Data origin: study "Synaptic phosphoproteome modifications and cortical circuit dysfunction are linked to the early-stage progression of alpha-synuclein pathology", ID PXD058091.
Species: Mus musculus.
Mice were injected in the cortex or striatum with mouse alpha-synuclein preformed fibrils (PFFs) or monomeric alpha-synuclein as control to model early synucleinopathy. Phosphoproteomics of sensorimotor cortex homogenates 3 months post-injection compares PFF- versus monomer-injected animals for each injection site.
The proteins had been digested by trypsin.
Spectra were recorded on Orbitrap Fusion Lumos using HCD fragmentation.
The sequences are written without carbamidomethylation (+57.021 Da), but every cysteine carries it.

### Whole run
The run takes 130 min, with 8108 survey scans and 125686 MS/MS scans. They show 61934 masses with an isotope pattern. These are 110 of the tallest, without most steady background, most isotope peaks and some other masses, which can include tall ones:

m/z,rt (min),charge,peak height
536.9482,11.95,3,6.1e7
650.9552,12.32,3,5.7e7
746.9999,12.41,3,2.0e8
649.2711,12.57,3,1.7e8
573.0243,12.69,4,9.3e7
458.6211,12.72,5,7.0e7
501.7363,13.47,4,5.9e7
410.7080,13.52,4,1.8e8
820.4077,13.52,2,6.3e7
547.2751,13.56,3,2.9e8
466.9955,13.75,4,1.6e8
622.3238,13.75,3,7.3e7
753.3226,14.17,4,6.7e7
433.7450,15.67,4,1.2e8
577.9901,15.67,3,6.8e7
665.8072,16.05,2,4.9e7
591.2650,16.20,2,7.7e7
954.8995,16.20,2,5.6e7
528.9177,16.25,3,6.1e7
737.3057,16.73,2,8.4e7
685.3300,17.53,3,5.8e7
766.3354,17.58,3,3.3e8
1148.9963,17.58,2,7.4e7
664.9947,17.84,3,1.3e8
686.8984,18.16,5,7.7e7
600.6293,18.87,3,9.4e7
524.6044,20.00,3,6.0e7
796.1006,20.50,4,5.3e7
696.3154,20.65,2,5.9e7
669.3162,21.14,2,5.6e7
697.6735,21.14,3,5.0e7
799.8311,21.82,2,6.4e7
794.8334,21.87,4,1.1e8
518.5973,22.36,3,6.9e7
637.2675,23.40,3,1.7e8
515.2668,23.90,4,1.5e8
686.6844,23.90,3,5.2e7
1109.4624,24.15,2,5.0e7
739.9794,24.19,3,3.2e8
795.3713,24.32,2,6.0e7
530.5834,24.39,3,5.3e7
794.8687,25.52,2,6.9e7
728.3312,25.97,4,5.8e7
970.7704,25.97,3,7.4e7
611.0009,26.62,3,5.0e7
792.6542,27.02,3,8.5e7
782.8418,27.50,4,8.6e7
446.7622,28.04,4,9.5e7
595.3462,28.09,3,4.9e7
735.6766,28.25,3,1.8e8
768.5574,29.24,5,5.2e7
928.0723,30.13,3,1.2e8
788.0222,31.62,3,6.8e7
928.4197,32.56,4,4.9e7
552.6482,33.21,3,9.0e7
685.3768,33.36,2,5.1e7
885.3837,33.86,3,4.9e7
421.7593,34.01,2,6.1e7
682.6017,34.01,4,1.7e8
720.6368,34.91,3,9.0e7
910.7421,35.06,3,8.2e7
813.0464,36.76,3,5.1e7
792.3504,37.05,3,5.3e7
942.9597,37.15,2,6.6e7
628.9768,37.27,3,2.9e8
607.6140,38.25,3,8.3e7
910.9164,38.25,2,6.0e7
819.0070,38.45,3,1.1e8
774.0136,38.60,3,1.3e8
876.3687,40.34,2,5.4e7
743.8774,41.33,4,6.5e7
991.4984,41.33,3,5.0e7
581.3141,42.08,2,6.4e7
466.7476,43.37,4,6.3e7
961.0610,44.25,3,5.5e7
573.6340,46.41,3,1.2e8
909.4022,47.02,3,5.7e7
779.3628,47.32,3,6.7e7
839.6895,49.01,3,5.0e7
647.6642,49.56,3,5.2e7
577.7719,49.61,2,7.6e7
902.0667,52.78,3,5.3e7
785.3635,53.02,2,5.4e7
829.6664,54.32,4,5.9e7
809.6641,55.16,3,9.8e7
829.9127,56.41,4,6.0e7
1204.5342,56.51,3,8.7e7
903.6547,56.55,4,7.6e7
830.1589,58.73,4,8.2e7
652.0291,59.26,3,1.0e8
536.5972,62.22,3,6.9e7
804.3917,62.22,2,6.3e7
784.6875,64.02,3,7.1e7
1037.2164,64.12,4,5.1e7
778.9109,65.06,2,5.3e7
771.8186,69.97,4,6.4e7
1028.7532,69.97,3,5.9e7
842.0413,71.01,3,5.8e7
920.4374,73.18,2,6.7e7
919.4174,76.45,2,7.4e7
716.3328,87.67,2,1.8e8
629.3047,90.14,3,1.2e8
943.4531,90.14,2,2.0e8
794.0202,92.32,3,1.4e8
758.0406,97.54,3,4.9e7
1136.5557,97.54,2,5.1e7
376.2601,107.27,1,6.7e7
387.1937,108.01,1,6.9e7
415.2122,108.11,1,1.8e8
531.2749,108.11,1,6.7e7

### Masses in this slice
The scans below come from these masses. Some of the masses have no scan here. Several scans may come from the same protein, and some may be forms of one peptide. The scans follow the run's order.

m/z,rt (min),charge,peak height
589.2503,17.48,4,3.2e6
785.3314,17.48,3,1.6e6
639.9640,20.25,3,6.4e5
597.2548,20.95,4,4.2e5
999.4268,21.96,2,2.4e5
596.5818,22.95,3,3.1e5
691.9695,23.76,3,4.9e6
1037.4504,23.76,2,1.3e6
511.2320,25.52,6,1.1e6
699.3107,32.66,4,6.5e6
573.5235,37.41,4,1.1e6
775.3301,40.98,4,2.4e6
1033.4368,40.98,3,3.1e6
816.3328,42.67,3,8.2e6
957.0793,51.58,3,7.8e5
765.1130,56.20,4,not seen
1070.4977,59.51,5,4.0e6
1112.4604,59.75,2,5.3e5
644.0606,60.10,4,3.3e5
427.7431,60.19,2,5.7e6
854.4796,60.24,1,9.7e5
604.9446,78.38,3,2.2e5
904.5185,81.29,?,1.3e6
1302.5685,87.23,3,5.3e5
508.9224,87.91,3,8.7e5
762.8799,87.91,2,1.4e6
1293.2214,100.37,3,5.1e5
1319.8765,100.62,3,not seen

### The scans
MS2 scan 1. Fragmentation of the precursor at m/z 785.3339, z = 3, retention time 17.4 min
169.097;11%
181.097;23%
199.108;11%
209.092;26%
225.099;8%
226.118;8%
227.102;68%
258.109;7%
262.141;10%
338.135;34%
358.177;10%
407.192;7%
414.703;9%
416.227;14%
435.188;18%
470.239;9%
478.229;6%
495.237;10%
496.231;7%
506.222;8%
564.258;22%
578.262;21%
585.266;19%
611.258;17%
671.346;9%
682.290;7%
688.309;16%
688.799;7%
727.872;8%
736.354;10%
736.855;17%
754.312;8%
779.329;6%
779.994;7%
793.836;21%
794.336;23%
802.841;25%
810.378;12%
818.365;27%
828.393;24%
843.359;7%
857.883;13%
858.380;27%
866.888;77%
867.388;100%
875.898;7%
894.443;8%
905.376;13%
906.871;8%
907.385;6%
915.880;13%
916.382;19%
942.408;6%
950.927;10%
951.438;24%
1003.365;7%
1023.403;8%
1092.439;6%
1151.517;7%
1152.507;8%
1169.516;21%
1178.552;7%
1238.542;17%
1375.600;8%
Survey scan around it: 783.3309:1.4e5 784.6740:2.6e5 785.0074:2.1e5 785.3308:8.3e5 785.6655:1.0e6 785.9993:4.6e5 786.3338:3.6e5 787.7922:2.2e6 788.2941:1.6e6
What each peak is: 262.141 (y2 +DK), 470.239 (y4 +HA), 585.266 (y5 +D), 828.393 (y7 +SR), 414.703 (y7++), 1169.516 (y10 +PED), 915.880 (y15++), 227.102 (b2 +EP), 810.378 (y7-H2O), 1151.517 (y10-H2O), 1152.507 (y10-NH3), 1238.542 (y11-H3PO4), 1375.600 (y12-H3PO4), 688.309 (y12-H3PO4++), 818.365 (y14-H3PO4++), 866.888 (y15-H3PO4++), 906.871 (y15-H2O++), 950.927 (y17-H3PO4++), 209.092 (b2-H2O), 338.135 (b3-H2O), 435.188 (b4-H2O), 506.222 (b5-H2O), 199.108 (a2), 779.329 (p-H2O+++), 169.097 (PA internal), 358.177 (PPY internal), 495.237 (PPYH internal), 496.231 (SRDH internal), 867.388 (y15-H3PO4++ M+1), 916.382 (y15++ M+1)
Candidates, best first:
* EPEPAPPYHS(+79.97)PEDSRDHADK	99%

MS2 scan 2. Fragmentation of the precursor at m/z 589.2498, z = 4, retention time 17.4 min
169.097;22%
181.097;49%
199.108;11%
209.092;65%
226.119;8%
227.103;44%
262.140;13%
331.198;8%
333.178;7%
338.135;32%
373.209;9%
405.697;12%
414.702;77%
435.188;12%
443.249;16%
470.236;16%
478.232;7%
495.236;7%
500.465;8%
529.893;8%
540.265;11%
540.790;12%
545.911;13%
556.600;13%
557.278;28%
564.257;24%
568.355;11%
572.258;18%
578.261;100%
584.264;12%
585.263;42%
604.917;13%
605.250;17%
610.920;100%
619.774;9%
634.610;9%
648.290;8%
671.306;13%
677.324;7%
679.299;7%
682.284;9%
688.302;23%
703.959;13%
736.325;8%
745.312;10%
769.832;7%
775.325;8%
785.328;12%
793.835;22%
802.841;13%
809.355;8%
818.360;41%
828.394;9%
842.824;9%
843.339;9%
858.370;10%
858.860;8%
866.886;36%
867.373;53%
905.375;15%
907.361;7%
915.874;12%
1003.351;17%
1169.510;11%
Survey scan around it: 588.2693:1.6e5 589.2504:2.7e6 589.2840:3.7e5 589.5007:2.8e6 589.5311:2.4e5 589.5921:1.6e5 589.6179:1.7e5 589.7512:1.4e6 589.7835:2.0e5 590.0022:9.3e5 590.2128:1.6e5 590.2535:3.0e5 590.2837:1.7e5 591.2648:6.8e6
The same neutral mass as scan 1, in a different charge state and at about the same time. Recurring here: that scan's b2, y2, y4, y5, y7, y7++, y10 and y15++.
What each peak is: 262.140 (y2 +DK), 333.178 (y3 +A), 470.236 (y4 +H), 585.263 (y5 +D), 828.394 (y7 +SR), 414.702 (y7++), 1169.510 (y10 +PED), 915.874 (y15++), 610.920 (y15+++), 500.465 (y17++++ +PA), 227.103 (b2 +EP), 405.697 (y7-H2O++), 619.774 (y11-H3PO4++), 688.302 (y12-H3PO4++), 769.832 (y13-H3PO4++), 818.360 (y14-H3PO4++), 866.886 (y15-H3PO4++), 907.361 (y15-NH3++), 209.092 (b2-H2O), 338.135 (b3-H2O), 435.188 (b4-H2O), 199.108 (a2), 785.328 (p+++), 169.097 (PA internal), 495.236 (PPYH internal)
Candidates, best first:
* EPEPAPPYHS(+79.97)PEDSRDHADK	99%

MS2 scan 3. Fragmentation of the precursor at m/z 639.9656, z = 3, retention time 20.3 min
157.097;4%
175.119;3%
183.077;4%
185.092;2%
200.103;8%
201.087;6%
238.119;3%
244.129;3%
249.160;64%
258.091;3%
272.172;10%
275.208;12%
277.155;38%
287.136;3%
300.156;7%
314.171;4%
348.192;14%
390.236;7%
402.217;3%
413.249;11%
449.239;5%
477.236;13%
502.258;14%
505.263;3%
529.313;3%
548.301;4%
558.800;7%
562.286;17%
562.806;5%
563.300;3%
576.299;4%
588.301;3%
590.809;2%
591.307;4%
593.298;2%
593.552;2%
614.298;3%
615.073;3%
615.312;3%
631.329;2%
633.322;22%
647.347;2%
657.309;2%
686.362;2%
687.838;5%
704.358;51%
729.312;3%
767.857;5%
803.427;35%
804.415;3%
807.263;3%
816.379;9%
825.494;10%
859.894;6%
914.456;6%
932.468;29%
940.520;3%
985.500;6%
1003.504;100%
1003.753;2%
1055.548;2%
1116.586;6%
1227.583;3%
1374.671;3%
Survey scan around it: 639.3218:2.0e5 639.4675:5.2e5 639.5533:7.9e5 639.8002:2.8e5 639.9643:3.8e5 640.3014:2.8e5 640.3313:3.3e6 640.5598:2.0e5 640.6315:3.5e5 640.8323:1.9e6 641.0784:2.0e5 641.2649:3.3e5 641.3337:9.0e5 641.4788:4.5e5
What each peak is: 175.119 (y1 +R), 272.172 (y2 +P), 529.313 (y4 +KE), 825.494 (y7 +PAK), 413.249 (y7++), 940.520 (y8 +D), 1055.548 (y9 +D), 1227.583 (y11 +GD), 614.298 (y11++), 1374.671 (y12 +F), 687.838 (y12++), 767.857 (y13++ +C), 816.379 (y14++ +P), 859.894 (y15++ +S), 200.103 (b2 +AQ), 287.136 (b3 +S), 183.077 (b2-NH3)
Candidates, best first:
* AQSPCFGDDDPAKKEPR	90%
Apparently also in the isolation window: YLAEVAAGDDKK (2+, m/z 640.33): 275.208 (y2), 277.155 (b2), 348.192 (b3), 390.236 (y3), 477.236 (b4), 505.263 (y4), 562.286 (y5), 576.299 (b5), 633.322 (y6), 704.358 (y7), 803.427 (y8), 932.468 (y9), 1003.504 (y10), 1116.586 (y11)

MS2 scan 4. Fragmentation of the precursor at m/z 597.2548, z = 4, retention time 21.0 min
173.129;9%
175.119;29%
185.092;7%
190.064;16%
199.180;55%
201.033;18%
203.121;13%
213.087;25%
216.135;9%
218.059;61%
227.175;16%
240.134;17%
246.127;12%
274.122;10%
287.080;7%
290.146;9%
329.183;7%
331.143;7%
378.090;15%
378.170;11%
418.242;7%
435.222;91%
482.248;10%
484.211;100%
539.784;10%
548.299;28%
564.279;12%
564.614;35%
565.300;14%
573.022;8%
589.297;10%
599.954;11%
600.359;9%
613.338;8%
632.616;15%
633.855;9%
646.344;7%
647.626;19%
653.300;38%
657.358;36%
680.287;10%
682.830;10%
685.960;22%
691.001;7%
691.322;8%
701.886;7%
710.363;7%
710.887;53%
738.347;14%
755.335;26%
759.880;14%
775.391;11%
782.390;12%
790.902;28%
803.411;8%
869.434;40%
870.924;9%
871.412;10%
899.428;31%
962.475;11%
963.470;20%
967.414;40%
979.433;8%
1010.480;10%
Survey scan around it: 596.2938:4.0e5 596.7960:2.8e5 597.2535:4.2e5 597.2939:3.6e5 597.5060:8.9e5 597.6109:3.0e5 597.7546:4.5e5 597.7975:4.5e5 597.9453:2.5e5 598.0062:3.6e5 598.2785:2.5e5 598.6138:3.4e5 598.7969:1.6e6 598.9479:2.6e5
What each peak is: 175.119 (y1 +R), 290.146 (y2 +D), 418.242 (y3 +K), 682.830 (y11++), 759.880 (y13++ +PG), 632.616 (y16+++ +GCC), 685.960 (y17+++ +C), 218.059 (b2 +GC), 331.143 (b3 +L), 633.855 (y11-H3PO4++), 710.887 (y13-H3PO4++), 790.902 (y14-H3PO4++), 870.924 (y15-H3PO4++), 899.428 (y16-H3PO4++), 979.433 (y17-H3PO4++), 190.064 (a2), 378.090 (CGC internal)
Candidates, best first:
* GCLCGCCPGHSSQKVS(+79.97)LKDR	50%
* GCLCGCCPGHS(+79.97)SQKVSLKDR	25%
* GCLCGCCPGHSS(+79.97)QKVSLKDR	25%

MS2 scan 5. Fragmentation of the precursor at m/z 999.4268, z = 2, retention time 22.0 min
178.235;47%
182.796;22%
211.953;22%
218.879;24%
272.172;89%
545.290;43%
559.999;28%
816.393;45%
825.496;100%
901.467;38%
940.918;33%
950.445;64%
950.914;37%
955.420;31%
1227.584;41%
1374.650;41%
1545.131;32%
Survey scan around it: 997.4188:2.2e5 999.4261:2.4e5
Against scan 3, the neutral mass is about 79.96 Da heavier. Recurring here: that scan's y2, y7, y11, y12 and y14++.
What each peak is: 272.172 (y2 +PR), 825.496 (y7), 1227.584 (y11), 1374.650 (y12 +F), 816.393 (y14++ +PC), 950.445 (p-H3PO4++)
Candidates, best first:
* AQS(+79.97)PCFGDDDPAKKEPR	90%

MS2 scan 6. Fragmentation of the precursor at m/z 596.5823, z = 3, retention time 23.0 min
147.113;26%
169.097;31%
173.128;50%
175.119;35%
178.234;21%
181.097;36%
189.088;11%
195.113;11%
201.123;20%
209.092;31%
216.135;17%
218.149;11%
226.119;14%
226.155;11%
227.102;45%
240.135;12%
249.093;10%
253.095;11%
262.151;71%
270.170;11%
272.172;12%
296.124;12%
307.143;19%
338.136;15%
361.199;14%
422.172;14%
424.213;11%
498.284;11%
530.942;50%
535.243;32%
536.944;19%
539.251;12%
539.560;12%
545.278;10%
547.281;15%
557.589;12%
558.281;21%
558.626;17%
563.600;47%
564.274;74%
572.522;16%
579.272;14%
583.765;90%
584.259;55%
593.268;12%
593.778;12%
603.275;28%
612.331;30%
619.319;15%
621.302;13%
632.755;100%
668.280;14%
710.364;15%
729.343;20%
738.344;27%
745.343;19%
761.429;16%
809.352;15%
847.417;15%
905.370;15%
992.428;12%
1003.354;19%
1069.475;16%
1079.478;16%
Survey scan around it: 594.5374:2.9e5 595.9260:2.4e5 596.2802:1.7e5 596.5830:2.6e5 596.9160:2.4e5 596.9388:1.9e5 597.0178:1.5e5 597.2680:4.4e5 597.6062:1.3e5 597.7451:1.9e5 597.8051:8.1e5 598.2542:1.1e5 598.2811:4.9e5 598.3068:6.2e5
Relative to scan 2, this peptide measures about 566.25 Da lighter. Recurring here: scan 2's b2. Moved by the same mass, divided by the ion's charge: that scan's y7 to 262.151 (y2 here), y10 to 603.275 (y5 here), y15++ to 632.755 (y10++ here).
What each peak is: 175.119 (y1 +R), 262.151 (y2 +S), 603.275 (y5 +PED), 632.755 (y10++), 668.280 (y11++ +A), 227.102 (b2 +EP), 809.352 (y7-H3PO4), 1069.475 (y9-H3PO4), 535.243 (y9-H3PO4++), 583.765 (y10-H3PO4++), 209.092 (b2-H2O), 338.136 (b3-H2O)
Candidates, best first:
* EPEPAPPYHS(+79.97)PEDSR	99%

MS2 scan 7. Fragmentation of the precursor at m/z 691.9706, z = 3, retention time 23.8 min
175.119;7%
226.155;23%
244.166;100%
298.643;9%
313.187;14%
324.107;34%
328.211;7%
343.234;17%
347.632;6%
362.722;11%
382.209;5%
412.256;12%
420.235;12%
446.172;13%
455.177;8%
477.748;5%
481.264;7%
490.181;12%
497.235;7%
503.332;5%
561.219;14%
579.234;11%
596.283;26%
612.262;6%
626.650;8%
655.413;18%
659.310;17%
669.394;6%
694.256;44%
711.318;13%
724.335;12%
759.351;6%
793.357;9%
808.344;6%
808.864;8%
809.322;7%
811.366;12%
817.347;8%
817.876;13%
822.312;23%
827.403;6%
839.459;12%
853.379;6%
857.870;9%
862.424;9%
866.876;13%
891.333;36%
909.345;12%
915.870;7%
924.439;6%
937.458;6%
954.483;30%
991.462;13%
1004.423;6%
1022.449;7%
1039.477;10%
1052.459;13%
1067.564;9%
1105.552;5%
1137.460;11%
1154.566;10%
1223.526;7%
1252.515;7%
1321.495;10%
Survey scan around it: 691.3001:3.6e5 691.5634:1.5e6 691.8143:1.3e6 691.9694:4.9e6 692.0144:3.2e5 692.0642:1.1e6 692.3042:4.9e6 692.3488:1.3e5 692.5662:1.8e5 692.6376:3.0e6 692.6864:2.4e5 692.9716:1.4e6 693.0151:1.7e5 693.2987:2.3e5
What each peak is: 244.166 (y2 +PK), 343.234 (y3 +V), 655.413 (y6 +PSK), 328.211 (y6++), 1052.459 (y9 +DDS(+79.97)), 324.107 (b2 +RS(+79.97)), 579.234 (b5 +PSA), 694.256 (b6 +D), 347.632 (b6++), 822.312 (b7 +Q), 909.345 (b8 +S), 455.177 (b8++), 1137.460 (b10 +LD), 915.870 (b16++), 226.155 (y2-H2O), 362.722 (y7-H3PO4++), 839.459 (y8-H3PO4), 420.235 (y8-H3PO4++), 954.483 (y9-H3PO4), 477.748 (y9-H3PO4++), 1067.564 (y10-H3PO4), 490.181 (b4-H2O), 561.219 (b5-H2O), 596.283 (b6-H3PO4), 298.643 (b6-H3PO4++), 724.335 (b7-H3PO4), 811.366 (b8-H3PO4), 891.333 (b8-H2O), 446.172 (b8-H2O++), 1004.423 (b9-H2O), 1039.477 (b10-H3PO4), 1321.495 (b12-H3PO4), 817.347 (b15-H3PO4++), 866.876 (b16-H3PO4++), 659.310 (p-H3PO4+++), 313.187 (PSK internal), 412.256 (PSKV internal)
Candidates, best first:
* RS(+79.97)PSADQSLDDS(+79.97)PSKVPK	99%

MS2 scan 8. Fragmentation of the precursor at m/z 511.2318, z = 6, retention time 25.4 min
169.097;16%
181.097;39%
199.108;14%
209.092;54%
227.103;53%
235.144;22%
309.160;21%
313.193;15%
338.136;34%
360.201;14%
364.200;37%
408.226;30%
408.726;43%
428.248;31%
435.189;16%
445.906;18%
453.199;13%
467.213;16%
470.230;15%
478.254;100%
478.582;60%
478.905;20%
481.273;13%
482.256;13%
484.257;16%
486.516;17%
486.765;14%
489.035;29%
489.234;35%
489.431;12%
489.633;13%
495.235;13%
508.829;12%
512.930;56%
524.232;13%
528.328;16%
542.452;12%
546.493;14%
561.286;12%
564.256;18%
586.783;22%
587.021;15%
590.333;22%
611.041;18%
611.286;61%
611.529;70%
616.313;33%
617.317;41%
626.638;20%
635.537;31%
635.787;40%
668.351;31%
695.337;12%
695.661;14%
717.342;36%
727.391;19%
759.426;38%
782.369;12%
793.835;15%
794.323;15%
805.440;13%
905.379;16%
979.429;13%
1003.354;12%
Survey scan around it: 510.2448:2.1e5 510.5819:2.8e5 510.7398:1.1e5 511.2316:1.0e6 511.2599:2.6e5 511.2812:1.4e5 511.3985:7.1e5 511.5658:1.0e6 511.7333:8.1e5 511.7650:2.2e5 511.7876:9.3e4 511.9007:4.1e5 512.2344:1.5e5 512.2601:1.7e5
What each peak is: 590.333 (y5), 727.391 (y6 +H), 364.200 (y6++), 428.248 (y7++ +K), 979.429 (y16++), 227.103 (b2 +EP), 453.199 (b4 +EP), 524.232 (b5 +A), 209.092 (b2-H2O), 338.136 (b3-H2O), 435.189 (b4-H2O), 199.108 (a2)
Candidates, best first:
* EPEPAPPYHSPEDS(+79.97)RDHADKHGCIIK	45%
* EPEPAPPYHS(+79.97)PEDSRDHADKHGCIIK	40%
* none of these	15%

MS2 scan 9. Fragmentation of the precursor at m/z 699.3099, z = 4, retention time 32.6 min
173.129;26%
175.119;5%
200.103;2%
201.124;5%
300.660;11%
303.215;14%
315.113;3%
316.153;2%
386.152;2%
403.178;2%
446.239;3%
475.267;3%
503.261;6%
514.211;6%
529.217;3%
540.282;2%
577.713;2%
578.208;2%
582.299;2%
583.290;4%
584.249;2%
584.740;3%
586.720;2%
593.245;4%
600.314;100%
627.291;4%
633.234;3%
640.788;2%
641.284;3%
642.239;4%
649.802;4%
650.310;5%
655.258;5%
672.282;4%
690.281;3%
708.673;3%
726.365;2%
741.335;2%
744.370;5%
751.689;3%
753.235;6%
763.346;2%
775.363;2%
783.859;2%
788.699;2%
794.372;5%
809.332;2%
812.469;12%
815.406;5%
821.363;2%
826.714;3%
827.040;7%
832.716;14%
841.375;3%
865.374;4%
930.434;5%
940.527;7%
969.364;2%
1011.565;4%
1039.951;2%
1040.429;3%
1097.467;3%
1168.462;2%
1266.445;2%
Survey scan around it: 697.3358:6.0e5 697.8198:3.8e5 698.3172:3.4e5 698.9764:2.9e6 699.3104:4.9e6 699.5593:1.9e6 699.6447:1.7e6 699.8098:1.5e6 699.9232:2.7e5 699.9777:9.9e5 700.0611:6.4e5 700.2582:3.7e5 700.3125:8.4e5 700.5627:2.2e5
What each peak is: 175.119 (y1 +R), 503.261 (y5), 600.314 (y6 +P), 300.660 (y6++), 1040.429 (b19++), 1097.467 (b20++ +N), 200.103 (y4-NH3++), 582.299 (y6-H2O), 583.290 (y6-NH3), 655.258 (y13-H2O++)
Candidates, best first:
* QSQTKSSRM(+15.99)ETVSNAS(+79.97)SSSNPSSPGR with an M+1 precursor	10%
* QSQTKSSRM(+15.99)ETVSNASSS(+79.97)SNPSSPGR with an M+1 precursor	10%
* QSQTKSSRM(+15.99)ETVSNASS(+79.97)SSNPSSPGR with an M+1 precursor	10%
* QSQTKSSRM(+15.99)ETVSNASSSS(+79.97)NPSSPGR with an M+1 precursor	5%
* none of these	65%

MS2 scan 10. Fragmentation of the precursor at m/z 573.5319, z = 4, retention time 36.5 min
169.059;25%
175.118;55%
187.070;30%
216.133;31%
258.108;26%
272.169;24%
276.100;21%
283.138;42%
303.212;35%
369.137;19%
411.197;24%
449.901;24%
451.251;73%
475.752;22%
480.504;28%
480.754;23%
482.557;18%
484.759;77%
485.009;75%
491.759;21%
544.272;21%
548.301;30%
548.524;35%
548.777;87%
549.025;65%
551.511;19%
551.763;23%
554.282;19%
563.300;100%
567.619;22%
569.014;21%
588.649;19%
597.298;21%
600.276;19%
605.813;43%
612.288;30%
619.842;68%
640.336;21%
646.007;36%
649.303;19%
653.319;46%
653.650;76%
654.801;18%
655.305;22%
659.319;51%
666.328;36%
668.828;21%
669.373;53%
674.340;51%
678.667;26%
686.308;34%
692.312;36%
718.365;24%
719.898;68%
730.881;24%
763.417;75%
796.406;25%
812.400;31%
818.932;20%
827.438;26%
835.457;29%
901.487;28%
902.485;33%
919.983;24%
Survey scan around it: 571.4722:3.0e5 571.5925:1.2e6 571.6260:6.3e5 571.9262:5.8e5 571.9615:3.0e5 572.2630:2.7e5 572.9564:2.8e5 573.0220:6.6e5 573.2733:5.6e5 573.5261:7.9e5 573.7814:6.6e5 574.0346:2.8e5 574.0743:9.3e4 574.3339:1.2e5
What each peak is: 175.118 (y1 +R), 303.212 (y2 +K), 612.288 (y9++), 668.828 (y10++ +L), 718.365 (y11++ +V), 812.400 (y13++ +ST), 678.667 (y17+++), 187.070 (b2 +EG), 258.108 (b3 +A), 563.300 (y9-H3PO4++), 619.842 (y10-H3PO4++), 669.373 (y11-H3PO4++), 719.898 (y12-H3PO4++), 763.417 (y13-H3PO4++), 827.438 (y14-H3PO4++), 919.983 (y16-H3PO4++), 169.059 (b2-H2O), 283.138 (PGQ internal), 411.197 (PGQQ internal)
Candidates, best first:
* EGAPGQQSTVLPREES(+79.97)LEKR	99%

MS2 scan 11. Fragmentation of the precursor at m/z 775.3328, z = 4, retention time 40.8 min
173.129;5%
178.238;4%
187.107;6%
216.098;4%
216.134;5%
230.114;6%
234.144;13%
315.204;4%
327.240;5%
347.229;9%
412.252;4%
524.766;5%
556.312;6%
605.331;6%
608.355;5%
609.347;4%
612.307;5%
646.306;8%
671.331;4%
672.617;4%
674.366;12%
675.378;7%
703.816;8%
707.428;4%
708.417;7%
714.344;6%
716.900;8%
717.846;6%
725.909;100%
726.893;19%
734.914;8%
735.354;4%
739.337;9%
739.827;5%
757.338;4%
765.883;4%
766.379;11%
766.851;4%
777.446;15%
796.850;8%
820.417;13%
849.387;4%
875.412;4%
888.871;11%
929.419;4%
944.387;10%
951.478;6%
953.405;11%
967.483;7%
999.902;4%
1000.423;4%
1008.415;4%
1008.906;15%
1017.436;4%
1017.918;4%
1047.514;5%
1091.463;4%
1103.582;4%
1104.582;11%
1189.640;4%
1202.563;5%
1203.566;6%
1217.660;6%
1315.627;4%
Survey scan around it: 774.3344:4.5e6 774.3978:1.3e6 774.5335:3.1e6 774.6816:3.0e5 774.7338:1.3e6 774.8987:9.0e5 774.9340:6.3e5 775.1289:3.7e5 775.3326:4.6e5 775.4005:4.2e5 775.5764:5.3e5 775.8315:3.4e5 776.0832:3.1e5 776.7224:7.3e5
What each peak is: 315.204 (y3 +PAK), 412.252 (y4 +P), 556.312 (y6 +SG), 671.331 (y7 +D), 1047.514 (y10 +YGR), 646.306 (y12++ +ED), 703.816 (y13++ +D), 739.337 (y14++ +A), 796.850 (y15++ +D), 327.240 (b3 +KVV), 605.331 (b5 +DY), 820.417 (b7 +SQ), 967.483 (b8 +F), 888.871 (y17-H3PO4++), 953.405 (y18-H3PO4++), 1017.436 (y19-H3PO4++)
Candidates, best first:
* KVVDYSQFQES(+79.97)DDADEDYGRDSGPPAK	99%

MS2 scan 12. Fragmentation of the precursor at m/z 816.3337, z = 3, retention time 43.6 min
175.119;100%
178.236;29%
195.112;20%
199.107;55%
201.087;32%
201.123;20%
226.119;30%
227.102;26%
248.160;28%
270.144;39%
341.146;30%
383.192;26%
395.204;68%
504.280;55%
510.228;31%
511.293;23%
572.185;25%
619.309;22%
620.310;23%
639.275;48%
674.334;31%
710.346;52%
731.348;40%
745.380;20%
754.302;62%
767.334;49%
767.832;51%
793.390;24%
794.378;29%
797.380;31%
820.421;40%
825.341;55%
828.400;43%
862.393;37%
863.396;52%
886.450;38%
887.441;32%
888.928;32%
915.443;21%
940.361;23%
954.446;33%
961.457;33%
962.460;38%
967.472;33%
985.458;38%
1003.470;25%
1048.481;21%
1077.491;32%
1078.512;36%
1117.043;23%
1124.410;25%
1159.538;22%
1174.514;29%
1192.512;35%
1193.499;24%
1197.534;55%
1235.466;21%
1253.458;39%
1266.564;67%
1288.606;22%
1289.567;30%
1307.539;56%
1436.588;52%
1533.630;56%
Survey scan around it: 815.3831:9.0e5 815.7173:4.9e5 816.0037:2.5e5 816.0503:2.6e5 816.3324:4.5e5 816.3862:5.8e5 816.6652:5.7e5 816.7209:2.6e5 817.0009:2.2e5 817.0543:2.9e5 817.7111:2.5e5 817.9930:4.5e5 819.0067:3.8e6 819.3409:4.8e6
What each peak is: 175.119 (y1 +R), 731.348 (y6), 828.400 (y7 +P), 201.087 (b2 +AE), 954.446 (y9-H3PO4)
Candidates, best first:
* AEAENNSGVESSGYGS(+79.97)PGPTWDR	55%
* AEAENNSGVES(+79.97)SGYGSPGPTWDR	10%
* AEAENNSGVESS(+79.97)GYGSPGPTWDR	10%
* AEAENNSGVESSGY(+79.97)GSPGPTWDR	10%
* none of these	15%
Apparently also in the isolation window: KVVDYSQFQES(+79.97)DDADEDYGR (3+, m/z 816.00): 395.204 (y3), 510.228 (y4), 639.275 (y5), 754.302 (y6), 820.421 (b7), 825.341 (y7), 940.361 (y8)

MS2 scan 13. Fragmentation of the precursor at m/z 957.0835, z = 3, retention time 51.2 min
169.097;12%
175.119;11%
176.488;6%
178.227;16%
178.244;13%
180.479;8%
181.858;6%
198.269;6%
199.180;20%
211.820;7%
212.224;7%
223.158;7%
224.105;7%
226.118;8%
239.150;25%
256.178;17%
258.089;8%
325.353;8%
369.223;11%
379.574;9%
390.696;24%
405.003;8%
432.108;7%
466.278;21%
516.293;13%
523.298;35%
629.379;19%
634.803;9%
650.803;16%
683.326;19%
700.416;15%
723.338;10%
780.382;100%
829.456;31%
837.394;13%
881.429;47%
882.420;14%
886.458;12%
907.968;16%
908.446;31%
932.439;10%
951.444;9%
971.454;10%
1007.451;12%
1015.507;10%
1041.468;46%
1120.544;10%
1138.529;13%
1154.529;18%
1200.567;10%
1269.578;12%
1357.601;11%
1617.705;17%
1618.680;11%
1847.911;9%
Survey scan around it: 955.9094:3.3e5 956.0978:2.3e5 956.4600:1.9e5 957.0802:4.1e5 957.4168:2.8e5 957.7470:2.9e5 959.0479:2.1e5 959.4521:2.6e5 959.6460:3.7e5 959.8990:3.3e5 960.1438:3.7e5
What each peak is: 175.119 (y1 +R), 369.223 (y3 +PP), 466.278 (y4 +P), 523.298 (y5 +G), 683.326 (y6 +C), 780.382 (y7 +P), 390.696 (y7++), 881.429 (y8 +T), 1041.468 (y9 +C), 1154.529 (y10 +L), 1269.578 (y11 +D), 256.178 (b2 +VR), 516.293 (b4 +PY), 629.379 (b5 +I), 700.416 (b6 +A), 829.456 (b7 +E), 1015.507 (b9 +GE), 239.150 (b2-NH3), 650.803 (b12-H3PO4++), 1617.705 (b15-H3PO4), 258.089 (PC internal)
Candidates, best first:
* VRPYIAEGES(+79.97)DTDSDLCTPCGPPPR	40%
* VRPYIAEGESDT(+79.97)DSDLCTPCGPPPR	30%
* VRPYIAEGESDTDS(+79.97)DLCTPCGPPPR	25%

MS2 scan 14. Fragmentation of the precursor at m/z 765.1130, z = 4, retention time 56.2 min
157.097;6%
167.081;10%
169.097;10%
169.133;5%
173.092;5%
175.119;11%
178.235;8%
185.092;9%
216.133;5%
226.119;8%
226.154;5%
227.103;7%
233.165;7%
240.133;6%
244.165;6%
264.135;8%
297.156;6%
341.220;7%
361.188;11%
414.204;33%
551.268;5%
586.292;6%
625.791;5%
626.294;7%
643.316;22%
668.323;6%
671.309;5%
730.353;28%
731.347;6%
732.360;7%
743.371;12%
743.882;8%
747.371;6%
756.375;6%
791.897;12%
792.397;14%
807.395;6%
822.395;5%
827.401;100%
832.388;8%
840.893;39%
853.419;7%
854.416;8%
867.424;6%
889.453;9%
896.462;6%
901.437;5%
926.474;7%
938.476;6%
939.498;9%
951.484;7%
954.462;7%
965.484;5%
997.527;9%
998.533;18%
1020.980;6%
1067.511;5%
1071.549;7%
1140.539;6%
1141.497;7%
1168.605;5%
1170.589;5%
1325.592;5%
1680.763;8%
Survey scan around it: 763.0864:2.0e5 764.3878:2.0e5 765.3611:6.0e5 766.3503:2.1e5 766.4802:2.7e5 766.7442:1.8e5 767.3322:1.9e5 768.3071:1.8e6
What each peak is: 175.119 (y1 +R), 586.292 (y6), 643.316 (y7 +G), 730.353 (y8 +S), 827.401 (y9 +P), 414.204 (y9++), 926.474 (y10 +V), 1680.763 (b17), 840.893 (b17++), 626.294 (y7-NH3), 791.897 (b17-H3PO4++), 832.388 (b17-NH3++), 157.097 (PS-CO internal), 167.081 (PS-H2O internal), 169.097 (PA internal), 185.092 (PS internal), 226.119 (GAP internal), 227.103 (PE internal), 551.268 (PPPCV internal), 792.397 (b17-H3PO4++ M+1)
Candidates, best first:
* SSGNPS(+79.97)PPALGEGPRPVPPPCVPSGGGAPER	35%
* S(+79.97)SGNPSPPALGEGPRPVPPPCVPSGGGAPER	10%
* SS(+79.97)GNPSPPALGEGPRPVPPPCVPSGGGAPER	10%
* none of these	45%

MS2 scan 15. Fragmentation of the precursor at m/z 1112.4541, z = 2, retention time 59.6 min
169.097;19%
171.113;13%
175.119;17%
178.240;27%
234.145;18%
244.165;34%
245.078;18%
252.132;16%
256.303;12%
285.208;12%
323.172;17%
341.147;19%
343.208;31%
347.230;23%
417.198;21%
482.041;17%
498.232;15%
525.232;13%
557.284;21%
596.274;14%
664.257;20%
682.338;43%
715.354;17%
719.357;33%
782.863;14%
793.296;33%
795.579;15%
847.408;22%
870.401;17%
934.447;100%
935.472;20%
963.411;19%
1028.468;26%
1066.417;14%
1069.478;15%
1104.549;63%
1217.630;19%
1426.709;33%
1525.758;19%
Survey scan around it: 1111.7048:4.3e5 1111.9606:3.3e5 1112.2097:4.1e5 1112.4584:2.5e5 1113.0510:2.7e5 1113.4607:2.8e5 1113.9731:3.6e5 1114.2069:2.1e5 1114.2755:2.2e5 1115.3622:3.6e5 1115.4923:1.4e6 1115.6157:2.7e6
What each peak is: 234.145 (y2 +SK), 347.230 (y3 +L), 719.357 (y6 +DEQ), 847.408 (y7 +Q), 934.447 (y8 +S), 1104.549 (y10 +GI), 1217.630 (y11 +L)
Candidates, best first:
* ELS(+79.97)GES(+79.97)DELGISQDEQLSK	90%

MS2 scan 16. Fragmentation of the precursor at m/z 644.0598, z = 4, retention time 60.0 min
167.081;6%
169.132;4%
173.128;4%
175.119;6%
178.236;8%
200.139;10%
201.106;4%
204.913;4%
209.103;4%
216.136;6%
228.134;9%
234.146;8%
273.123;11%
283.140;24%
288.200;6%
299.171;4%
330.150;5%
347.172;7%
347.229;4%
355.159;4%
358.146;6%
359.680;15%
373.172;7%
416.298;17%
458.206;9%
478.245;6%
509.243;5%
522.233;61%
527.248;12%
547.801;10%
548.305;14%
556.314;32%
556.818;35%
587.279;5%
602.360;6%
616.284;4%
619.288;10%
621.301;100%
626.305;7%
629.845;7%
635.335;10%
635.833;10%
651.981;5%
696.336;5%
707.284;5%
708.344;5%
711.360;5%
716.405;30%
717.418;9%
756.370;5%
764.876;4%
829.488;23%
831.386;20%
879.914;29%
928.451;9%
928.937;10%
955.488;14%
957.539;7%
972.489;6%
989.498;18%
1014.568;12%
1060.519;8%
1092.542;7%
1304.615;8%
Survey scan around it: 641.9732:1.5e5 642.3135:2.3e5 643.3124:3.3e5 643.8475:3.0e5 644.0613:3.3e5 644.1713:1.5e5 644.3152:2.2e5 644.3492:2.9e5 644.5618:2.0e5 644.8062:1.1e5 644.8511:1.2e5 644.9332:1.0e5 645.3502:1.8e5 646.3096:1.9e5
What each peak is: 234.146 (y2 +SK), 347.229 (y3 +I), 548.305 (y5 +SN), 711.360 (y6 +Y), 955.488 (y8 +PF), 478.245 (y8++), 1092.542 (y9 +H), 1304.615 (y11 +PD), 831.386 (y14++ +PME), 879.914 (y15++ +P), 619.288 (y16+++ +P), 522.233 (b4), 621.301 (b5 +V), 359.680 (b6++ +P), 216.136 (y2-H2O), 200.139 (NI-CO internal), 228.134 (NI internal), 358.146 (PME internal), 707.284 (PMEPDH internal)
Candidates, best first:
* RSYDVPPPPMEPDHPFYSNISK	99%

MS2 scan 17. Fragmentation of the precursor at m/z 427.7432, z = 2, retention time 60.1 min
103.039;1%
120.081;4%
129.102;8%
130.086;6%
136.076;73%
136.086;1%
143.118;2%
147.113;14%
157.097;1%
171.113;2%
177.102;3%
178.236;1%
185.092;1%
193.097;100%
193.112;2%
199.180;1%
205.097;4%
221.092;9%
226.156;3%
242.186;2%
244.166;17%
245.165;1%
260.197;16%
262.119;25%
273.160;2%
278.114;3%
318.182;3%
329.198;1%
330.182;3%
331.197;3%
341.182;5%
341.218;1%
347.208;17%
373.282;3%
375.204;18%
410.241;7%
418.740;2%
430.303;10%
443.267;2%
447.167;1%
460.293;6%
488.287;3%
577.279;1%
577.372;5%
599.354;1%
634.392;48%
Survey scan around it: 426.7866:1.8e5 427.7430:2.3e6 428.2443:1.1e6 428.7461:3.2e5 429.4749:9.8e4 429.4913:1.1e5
What each peak is: 147.113 (y1 +K), 260.197 (y2 +I), 373.282 (y3 +L), 430.303 (y4 +G), 577.372 (y5 +F), 634.392 (y6 +G), 221.092 (b2 +GY), 278.114 (b3 +G), 129.102 (y1-H2O), 130.086 (y1-NH3), 242.186 (y2-H2O), 577.279 (b6-H2O), 193.097 (a2), 418.740 (p-H2O++), 143.118 (GL-CO internal), 171.113 (GL internal), 177.102 (GF-CO internal), 205.097 (GF internal), 262.119 (GFG internal), 318.182 (FGL internal), 375.204 (GFGL internal), 120.081 (immonium F), 136.076 (immonium Y)
Candidates, best first:
* GYGFGLIK	99%

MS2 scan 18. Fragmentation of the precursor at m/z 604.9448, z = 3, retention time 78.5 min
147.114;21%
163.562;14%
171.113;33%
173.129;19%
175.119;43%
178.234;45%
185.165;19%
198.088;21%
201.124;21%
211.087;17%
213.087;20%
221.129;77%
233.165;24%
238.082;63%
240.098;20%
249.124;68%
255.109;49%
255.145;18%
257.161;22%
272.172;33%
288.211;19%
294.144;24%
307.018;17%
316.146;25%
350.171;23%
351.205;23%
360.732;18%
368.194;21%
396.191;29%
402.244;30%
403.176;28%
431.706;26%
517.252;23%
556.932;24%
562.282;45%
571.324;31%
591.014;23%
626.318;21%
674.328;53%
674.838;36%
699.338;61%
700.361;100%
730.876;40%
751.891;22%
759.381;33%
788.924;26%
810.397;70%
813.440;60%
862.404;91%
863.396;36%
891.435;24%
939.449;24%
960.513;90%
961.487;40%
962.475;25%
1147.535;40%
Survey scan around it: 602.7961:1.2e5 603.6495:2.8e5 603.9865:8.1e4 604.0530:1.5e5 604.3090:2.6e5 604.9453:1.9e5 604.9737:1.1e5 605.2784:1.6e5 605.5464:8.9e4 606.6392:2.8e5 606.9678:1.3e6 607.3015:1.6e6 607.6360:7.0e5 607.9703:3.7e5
What each peak is: 175.119 (y1 +R), 402.244 (y3 +LN), 562.282 (y4 +C), 699.338 (y5 +H), 350.171 (y5++), 862.404 (y6 +Y), 431.706 (y6++), 1147.535 (y9 +DAV), 674.328 (y11++ +SL), 730.876 (y12++ +L), 759.381 (y13++ +G), 198.088 (b2-H3PO4), 255.109 (b3-H3PO4), 368.194 (b4-H3PO4)
Candidates, best first:
* S(+79.97)QGLSLDAVYHCLNR	99%

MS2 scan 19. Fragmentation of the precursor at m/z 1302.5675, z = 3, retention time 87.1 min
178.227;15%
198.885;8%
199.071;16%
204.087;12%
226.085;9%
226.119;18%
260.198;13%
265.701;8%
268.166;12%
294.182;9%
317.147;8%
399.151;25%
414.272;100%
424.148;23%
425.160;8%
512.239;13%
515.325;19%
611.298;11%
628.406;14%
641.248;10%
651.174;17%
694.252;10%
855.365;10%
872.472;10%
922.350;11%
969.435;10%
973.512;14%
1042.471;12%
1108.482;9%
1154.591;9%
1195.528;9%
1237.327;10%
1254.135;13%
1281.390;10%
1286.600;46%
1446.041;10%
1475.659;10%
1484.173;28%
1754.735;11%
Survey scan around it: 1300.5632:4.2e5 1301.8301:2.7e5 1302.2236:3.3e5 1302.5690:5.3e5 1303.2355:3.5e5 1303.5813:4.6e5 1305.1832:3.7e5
What each peak is: 260.198 (y2 +LK), 414.272 (y4 +PG), 515.325 (y5 +T), 628.406 (y6 +L), 872.472 (y8 +ED), 973.512 (y9 +T), 1484.173 (y26++), 1475.659 (y26-NH3++), 226.085 (b2-NH3), 651.174 (b5-NH3), 641.248 (b6-H3PO4), 268.166 (LPG internal), 399.151 (PGED internal), 512.239 (PGEDI internal)
Candidates, best first:
* QNS(+79.97)EEASLPGEDIVEDN(+0.98)KSCNCEFVTEDLTPGLK	20%
* QNS(+79.97)EEASLPGEDIVEDNKSCN(+0.98)CEFVTEDLTPGLK	20%
* QNS(+79.97)EEASLPGEDIVEDNKSCNCEFVTEDLTPGLK with an M+1 precursor	10%
* QNSEEAS(+79.97)LPGEDIVEDNKSCNCEFVTEDLTPGLK with an M+1 precursor	5%
* none of these	45%

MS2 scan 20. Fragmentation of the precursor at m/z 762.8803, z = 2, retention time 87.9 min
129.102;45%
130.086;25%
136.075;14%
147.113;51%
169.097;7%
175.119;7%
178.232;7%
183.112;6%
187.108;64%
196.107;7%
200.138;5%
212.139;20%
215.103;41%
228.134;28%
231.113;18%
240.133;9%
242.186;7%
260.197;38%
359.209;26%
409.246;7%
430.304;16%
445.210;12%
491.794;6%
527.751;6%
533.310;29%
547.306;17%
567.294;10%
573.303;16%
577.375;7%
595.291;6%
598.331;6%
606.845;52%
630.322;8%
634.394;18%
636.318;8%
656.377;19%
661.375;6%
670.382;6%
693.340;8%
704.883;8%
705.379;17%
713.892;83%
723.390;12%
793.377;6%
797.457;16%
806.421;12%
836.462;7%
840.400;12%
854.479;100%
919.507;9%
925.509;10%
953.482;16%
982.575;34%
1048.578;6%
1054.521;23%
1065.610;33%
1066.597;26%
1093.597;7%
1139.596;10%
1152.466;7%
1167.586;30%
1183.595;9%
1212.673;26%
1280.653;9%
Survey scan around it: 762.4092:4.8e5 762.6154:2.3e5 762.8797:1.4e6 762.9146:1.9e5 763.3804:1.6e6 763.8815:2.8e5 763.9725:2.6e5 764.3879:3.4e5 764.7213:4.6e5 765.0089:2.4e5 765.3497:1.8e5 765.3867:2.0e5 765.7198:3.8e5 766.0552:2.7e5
Compared with scan 17, this peptide measures about 670.27 Da heavier. Shared peaks include that scan's y1, y2, y4, y5 and y6.
What each peak is: 147.113 (y1 +K), 260.197 (y2 +I), 430.304 (y4 +GL), 577.375 (y5 +F), 634.394 (y6 +G), 797.457 (y7 +Y), 854.479 (y8 +G), 982.575 (y9 +K), 491.794 (y9++), 215.103 (b2 +DV), 1152.466 (b10), 129.102 (y1-H2O), 130.086 (y1-NH3), 242.186 (y2-H2O), 1065.610 (y10-H3PO4), 533.310 (y10-H3PO4++), 1212.673 (y11-H3PO4), 606.845 (y11-H3PO4++), 656.377 (y12-H3PO4++), 445.210 (b4-H3PO4), 573.303 (b5-H3PO4), 630.322 (b6-H3PO4), 527.751 (b10-H3PO4++), 1167.586 (b11-H3PO4), 187.108 (a2), 713.892 (p-H3PO4++), 136.075 (immonium Y)
Candidates, best first:
* DVFT(+79.97)KGYGFGLIK	99%

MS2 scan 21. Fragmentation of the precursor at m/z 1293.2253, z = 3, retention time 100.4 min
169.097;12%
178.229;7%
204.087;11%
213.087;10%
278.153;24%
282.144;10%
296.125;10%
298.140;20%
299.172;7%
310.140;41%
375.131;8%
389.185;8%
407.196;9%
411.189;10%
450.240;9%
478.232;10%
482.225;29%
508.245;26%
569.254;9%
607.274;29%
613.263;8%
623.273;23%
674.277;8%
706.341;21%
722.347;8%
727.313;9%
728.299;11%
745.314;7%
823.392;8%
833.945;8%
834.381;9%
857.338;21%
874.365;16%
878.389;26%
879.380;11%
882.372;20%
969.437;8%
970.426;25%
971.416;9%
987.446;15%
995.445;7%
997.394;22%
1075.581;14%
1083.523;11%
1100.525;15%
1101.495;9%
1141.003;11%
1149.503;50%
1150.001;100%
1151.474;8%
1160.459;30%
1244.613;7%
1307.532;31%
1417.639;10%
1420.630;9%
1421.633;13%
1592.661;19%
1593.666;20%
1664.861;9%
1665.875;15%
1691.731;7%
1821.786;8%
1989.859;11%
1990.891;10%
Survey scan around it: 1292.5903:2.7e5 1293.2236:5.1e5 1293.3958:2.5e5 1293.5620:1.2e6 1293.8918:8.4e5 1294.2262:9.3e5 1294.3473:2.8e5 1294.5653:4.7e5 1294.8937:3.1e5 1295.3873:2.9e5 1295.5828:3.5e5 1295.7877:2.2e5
What each peak is: 278.153 (y2 +MK), 407.196 (y3 +E), 508.245 (y4 +T), 623.273 (y5 +D), 722.347 (y6 +V), 882.372 (y7 +C), 997.394 (y8 +D), 1160.459 (y9 +Y), 1307.532 (y10 +F), 1420.630 (y11 +L), 1592.661 (y13 +GD), 1691.731 (y14 +V), 1149.503 (y20++), 299.172 (b3 +QGL), 745.314 (b7), 874.365 (b8 +E), 987.446 (b9 +I), 1100.525 (b10 +L), 389.185 (y3-H2O), 1141.003 (y20-NH3++), 282.144 (b3-NH3), 411.189 (b4-NH3), 482.225 (b5-NH3), 613.263 (b6-NH3), 727.313 (b7-H2O), 728.299 (b7-NH3), 857.338 (b8-NH3), 969.437 (b9-H2O), 970.426 (b9-NH3), 169.097 (PA internal), 213.087 (PD internal), 298.140 (PAE internal), 310.140 (PPD internal), 375.131 (DCV internal), 478.232 (PPDPA internal), 569.254 (PAEVGD internal), 607.274 (PPDPAE internal), 1150.001 (y20++ M+1), 1421.633 (y11 M+1), 1593.666 (y13 M+1)
Candidates, best first:
* QGLEAMDEILSS(+79.97)PEPPDPAEVGDLFYDCVDTEMK	85%
* QGLEAMDEILS(+79.97)SPEPPDPAEVGDLFYDCVDTEMK	15%

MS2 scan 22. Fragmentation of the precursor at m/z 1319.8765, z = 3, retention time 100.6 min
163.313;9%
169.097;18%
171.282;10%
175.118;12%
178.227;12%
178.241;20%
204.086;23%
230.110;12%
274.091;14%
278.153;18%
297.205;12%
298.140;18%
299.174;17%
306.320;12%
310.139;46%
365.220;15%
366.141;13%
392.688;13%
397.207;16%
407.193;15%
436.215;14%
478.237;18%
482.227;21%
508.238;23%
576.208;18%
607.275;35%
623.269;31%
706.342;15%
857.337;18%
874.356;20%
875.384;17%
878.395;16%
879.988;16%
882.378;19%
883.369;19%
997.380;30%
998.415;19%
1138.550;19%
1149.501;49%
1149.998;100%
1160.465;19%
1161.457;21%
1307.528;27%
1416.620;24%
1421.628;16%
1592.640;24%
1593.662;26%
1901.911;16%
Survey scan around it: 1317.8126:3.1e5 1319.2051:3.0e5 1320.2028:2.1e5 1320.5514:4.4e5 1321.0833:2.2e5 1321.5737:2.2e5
Relative to scan 21, this peptide measures about 79.95 Da heavier. Recurring here: scan 21's y4, y5, y7, y8, y9, y10, y13 and y20++.
What each peak is: 278.153 (y2 +MK), 407.193 (y3 +E), 508.238 (y4 +T), 623.269 (y5 +D), 882.378 (y7 +CV), 997.380 (y8 +D), 1160.465 (y9 +Y), 1307.528 (y10 +F), 1592.640 (y13 +GDL), 1149.501 (y20++), 299.174 (b3 +QGL), 874.356 (b8), 482.227 (b5-NH3), 857.337 (b8-NH3), 298.140 (PAE internal), 310.139 (PPD internal), 397.207 (PAEV internal), 607.275 (PPDPAE internal), 1149.998 (y20++ M+1)
Candidates, best first:
* QGLEAMDEILS(+79.97)S(+79.97)PEPPDPAEVGDLFYDCVDTEMK	90%

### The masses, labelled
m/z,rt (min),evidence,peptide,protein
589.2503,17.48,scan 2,EPEPAPPYHS(+79.97)PEDSRDHADK,Kcnq2 (or a close relative)
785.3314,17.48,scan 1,EPEPAPPYHS(+79.97)PEDSRDHADK,Kcnq2 (or a close relative)
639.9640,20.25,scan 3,AQSPCFGDDDPAKKEPR,Scrn1
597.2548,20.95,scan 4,GCLCGCCPGHSSQKVS(+79.97)LKDR (site uncertain),Kcnq2
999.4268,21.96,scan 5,AQS(+79.97)PCFGDDDPAKKEPR,Scrn1
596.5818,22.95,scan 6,EPEPAPPYHS(+79.97)PEDSR,Kcnq2 (or a close relative)
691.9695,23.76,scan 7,RS(+79.97)PSADQSLDDS(+79.97)PSKVPK,Kcnq2 (or a close relative)
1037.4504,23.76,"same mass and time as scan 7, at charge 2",RS(+79.97)PSADQSLDDS(+79.97)PSKVPK,Kcnq2 (or a close relative)
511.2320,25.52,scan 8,EPEPAPPYHSPEDS(+79.97)RDHADKHGCIIK (site uncertain),Kcnq2 (or a close relative)
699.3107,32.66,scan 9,QSQTKSSRM(+15.99)ETVSNAS(+79.97)SSSNPSSPGR with an M+1 precursor (only a guess),"Pds5b, if the peptide is right"
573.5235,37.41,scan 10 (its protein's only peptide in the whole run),EGAPGQQSTVLPREES(+79.97)LEKR,Map7d2 (rests on one peptide)
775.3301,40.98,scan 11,KVVDYSQFQES(+79.97)DDADEDYGRDSGPPAK,Nucks1
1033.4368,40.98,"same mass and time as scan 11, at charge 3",KVVDYSQFQES(+79.97)DDADEDYGRDSGPPAK,Nucks1
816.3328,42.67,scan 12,AEAENNSGVESSGYGS(+79.97)PGPTWDR (uncertain),"a variant or close relative of Dhx9, if the peptide is right"
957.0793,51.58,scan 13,VRPYIAEGES(+79.97)DTDSDLCTPCGPPPR (site uncertain),Kcnq2 (or a close relative)
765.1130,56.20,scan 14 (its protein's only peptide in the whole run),SSGNPS(+79.97)PPALGEGPRPVPPPCVPSGGGAPER (only a guess),"Ttc9, if the peptide is right (rests on one peptide)"
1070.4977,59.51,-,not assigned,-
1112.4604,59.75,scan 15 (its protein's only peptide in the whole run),ELS(+79.97)GES(+79.97)DELGISQDEQLSK,Sh3kbp1 (rests on one peptide)
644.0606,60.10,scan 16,RSYDVPPPPMEPDHPFYSNISK,Pgam1
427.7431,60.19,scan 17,GYGFGLIK,Vdac1
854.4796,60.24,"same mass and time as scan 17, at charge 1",GYGFGLIK,Vdac1
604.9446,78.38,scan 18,S(+79.97)QGLSLDAVYHCLNR,Wdfy3
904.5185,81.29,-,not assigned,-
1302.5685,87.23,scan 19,QNS(+79.97)EEASLPGEDIVEDN(+0.98)KSCNCEFVTEDLTPGLK (only a guess),"Kcnq2 (or a close relative), if the peptide is right"
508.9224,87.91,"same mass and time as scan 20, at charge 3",DVFT(+79.97)KGYGFGLIK,Vdac1
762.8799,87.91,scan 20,DVFT(+79.97)KGYGFGLIK,Vdac1
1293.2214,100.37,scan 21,QGLEAMDEILSS(+79.97)PEPPDPAEVGDLFYDCVDTEMK (site uncertain),Scrn1
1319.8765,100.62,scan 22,QGLEAMDEILS(+79.97)S(+79.97)PEPPDPAEVGDLFYDCVDTEMK,Scrn1

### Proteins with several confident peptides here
- Scans 1, 2, 4, 6, 7, 8 and 13: 6 peptides of Isoform 12 of Potassium voltage-gated channel subfamily KQT member 2 (Kcnq2, Q9Z351-12). These scans cover residues 423-442, 465-482, 664-689 and 828-852 of its 870 residues. 5 of the peptides could also come from a close relative. Scan 19 may belong here too.
- Scans 3, 5, 21 and 22: 2 peptides of Secernin-1 (Scrn1, Q9CZC8). These scans cover residues 320-336 and 378-411 of its 414 residues.
- Scans 17 and 20: 2 peptides of Non-selective voltage-gated ion channel VDAC1 (Vdac1, Q60932). These scans cover residues 29-41 of its 296 residues.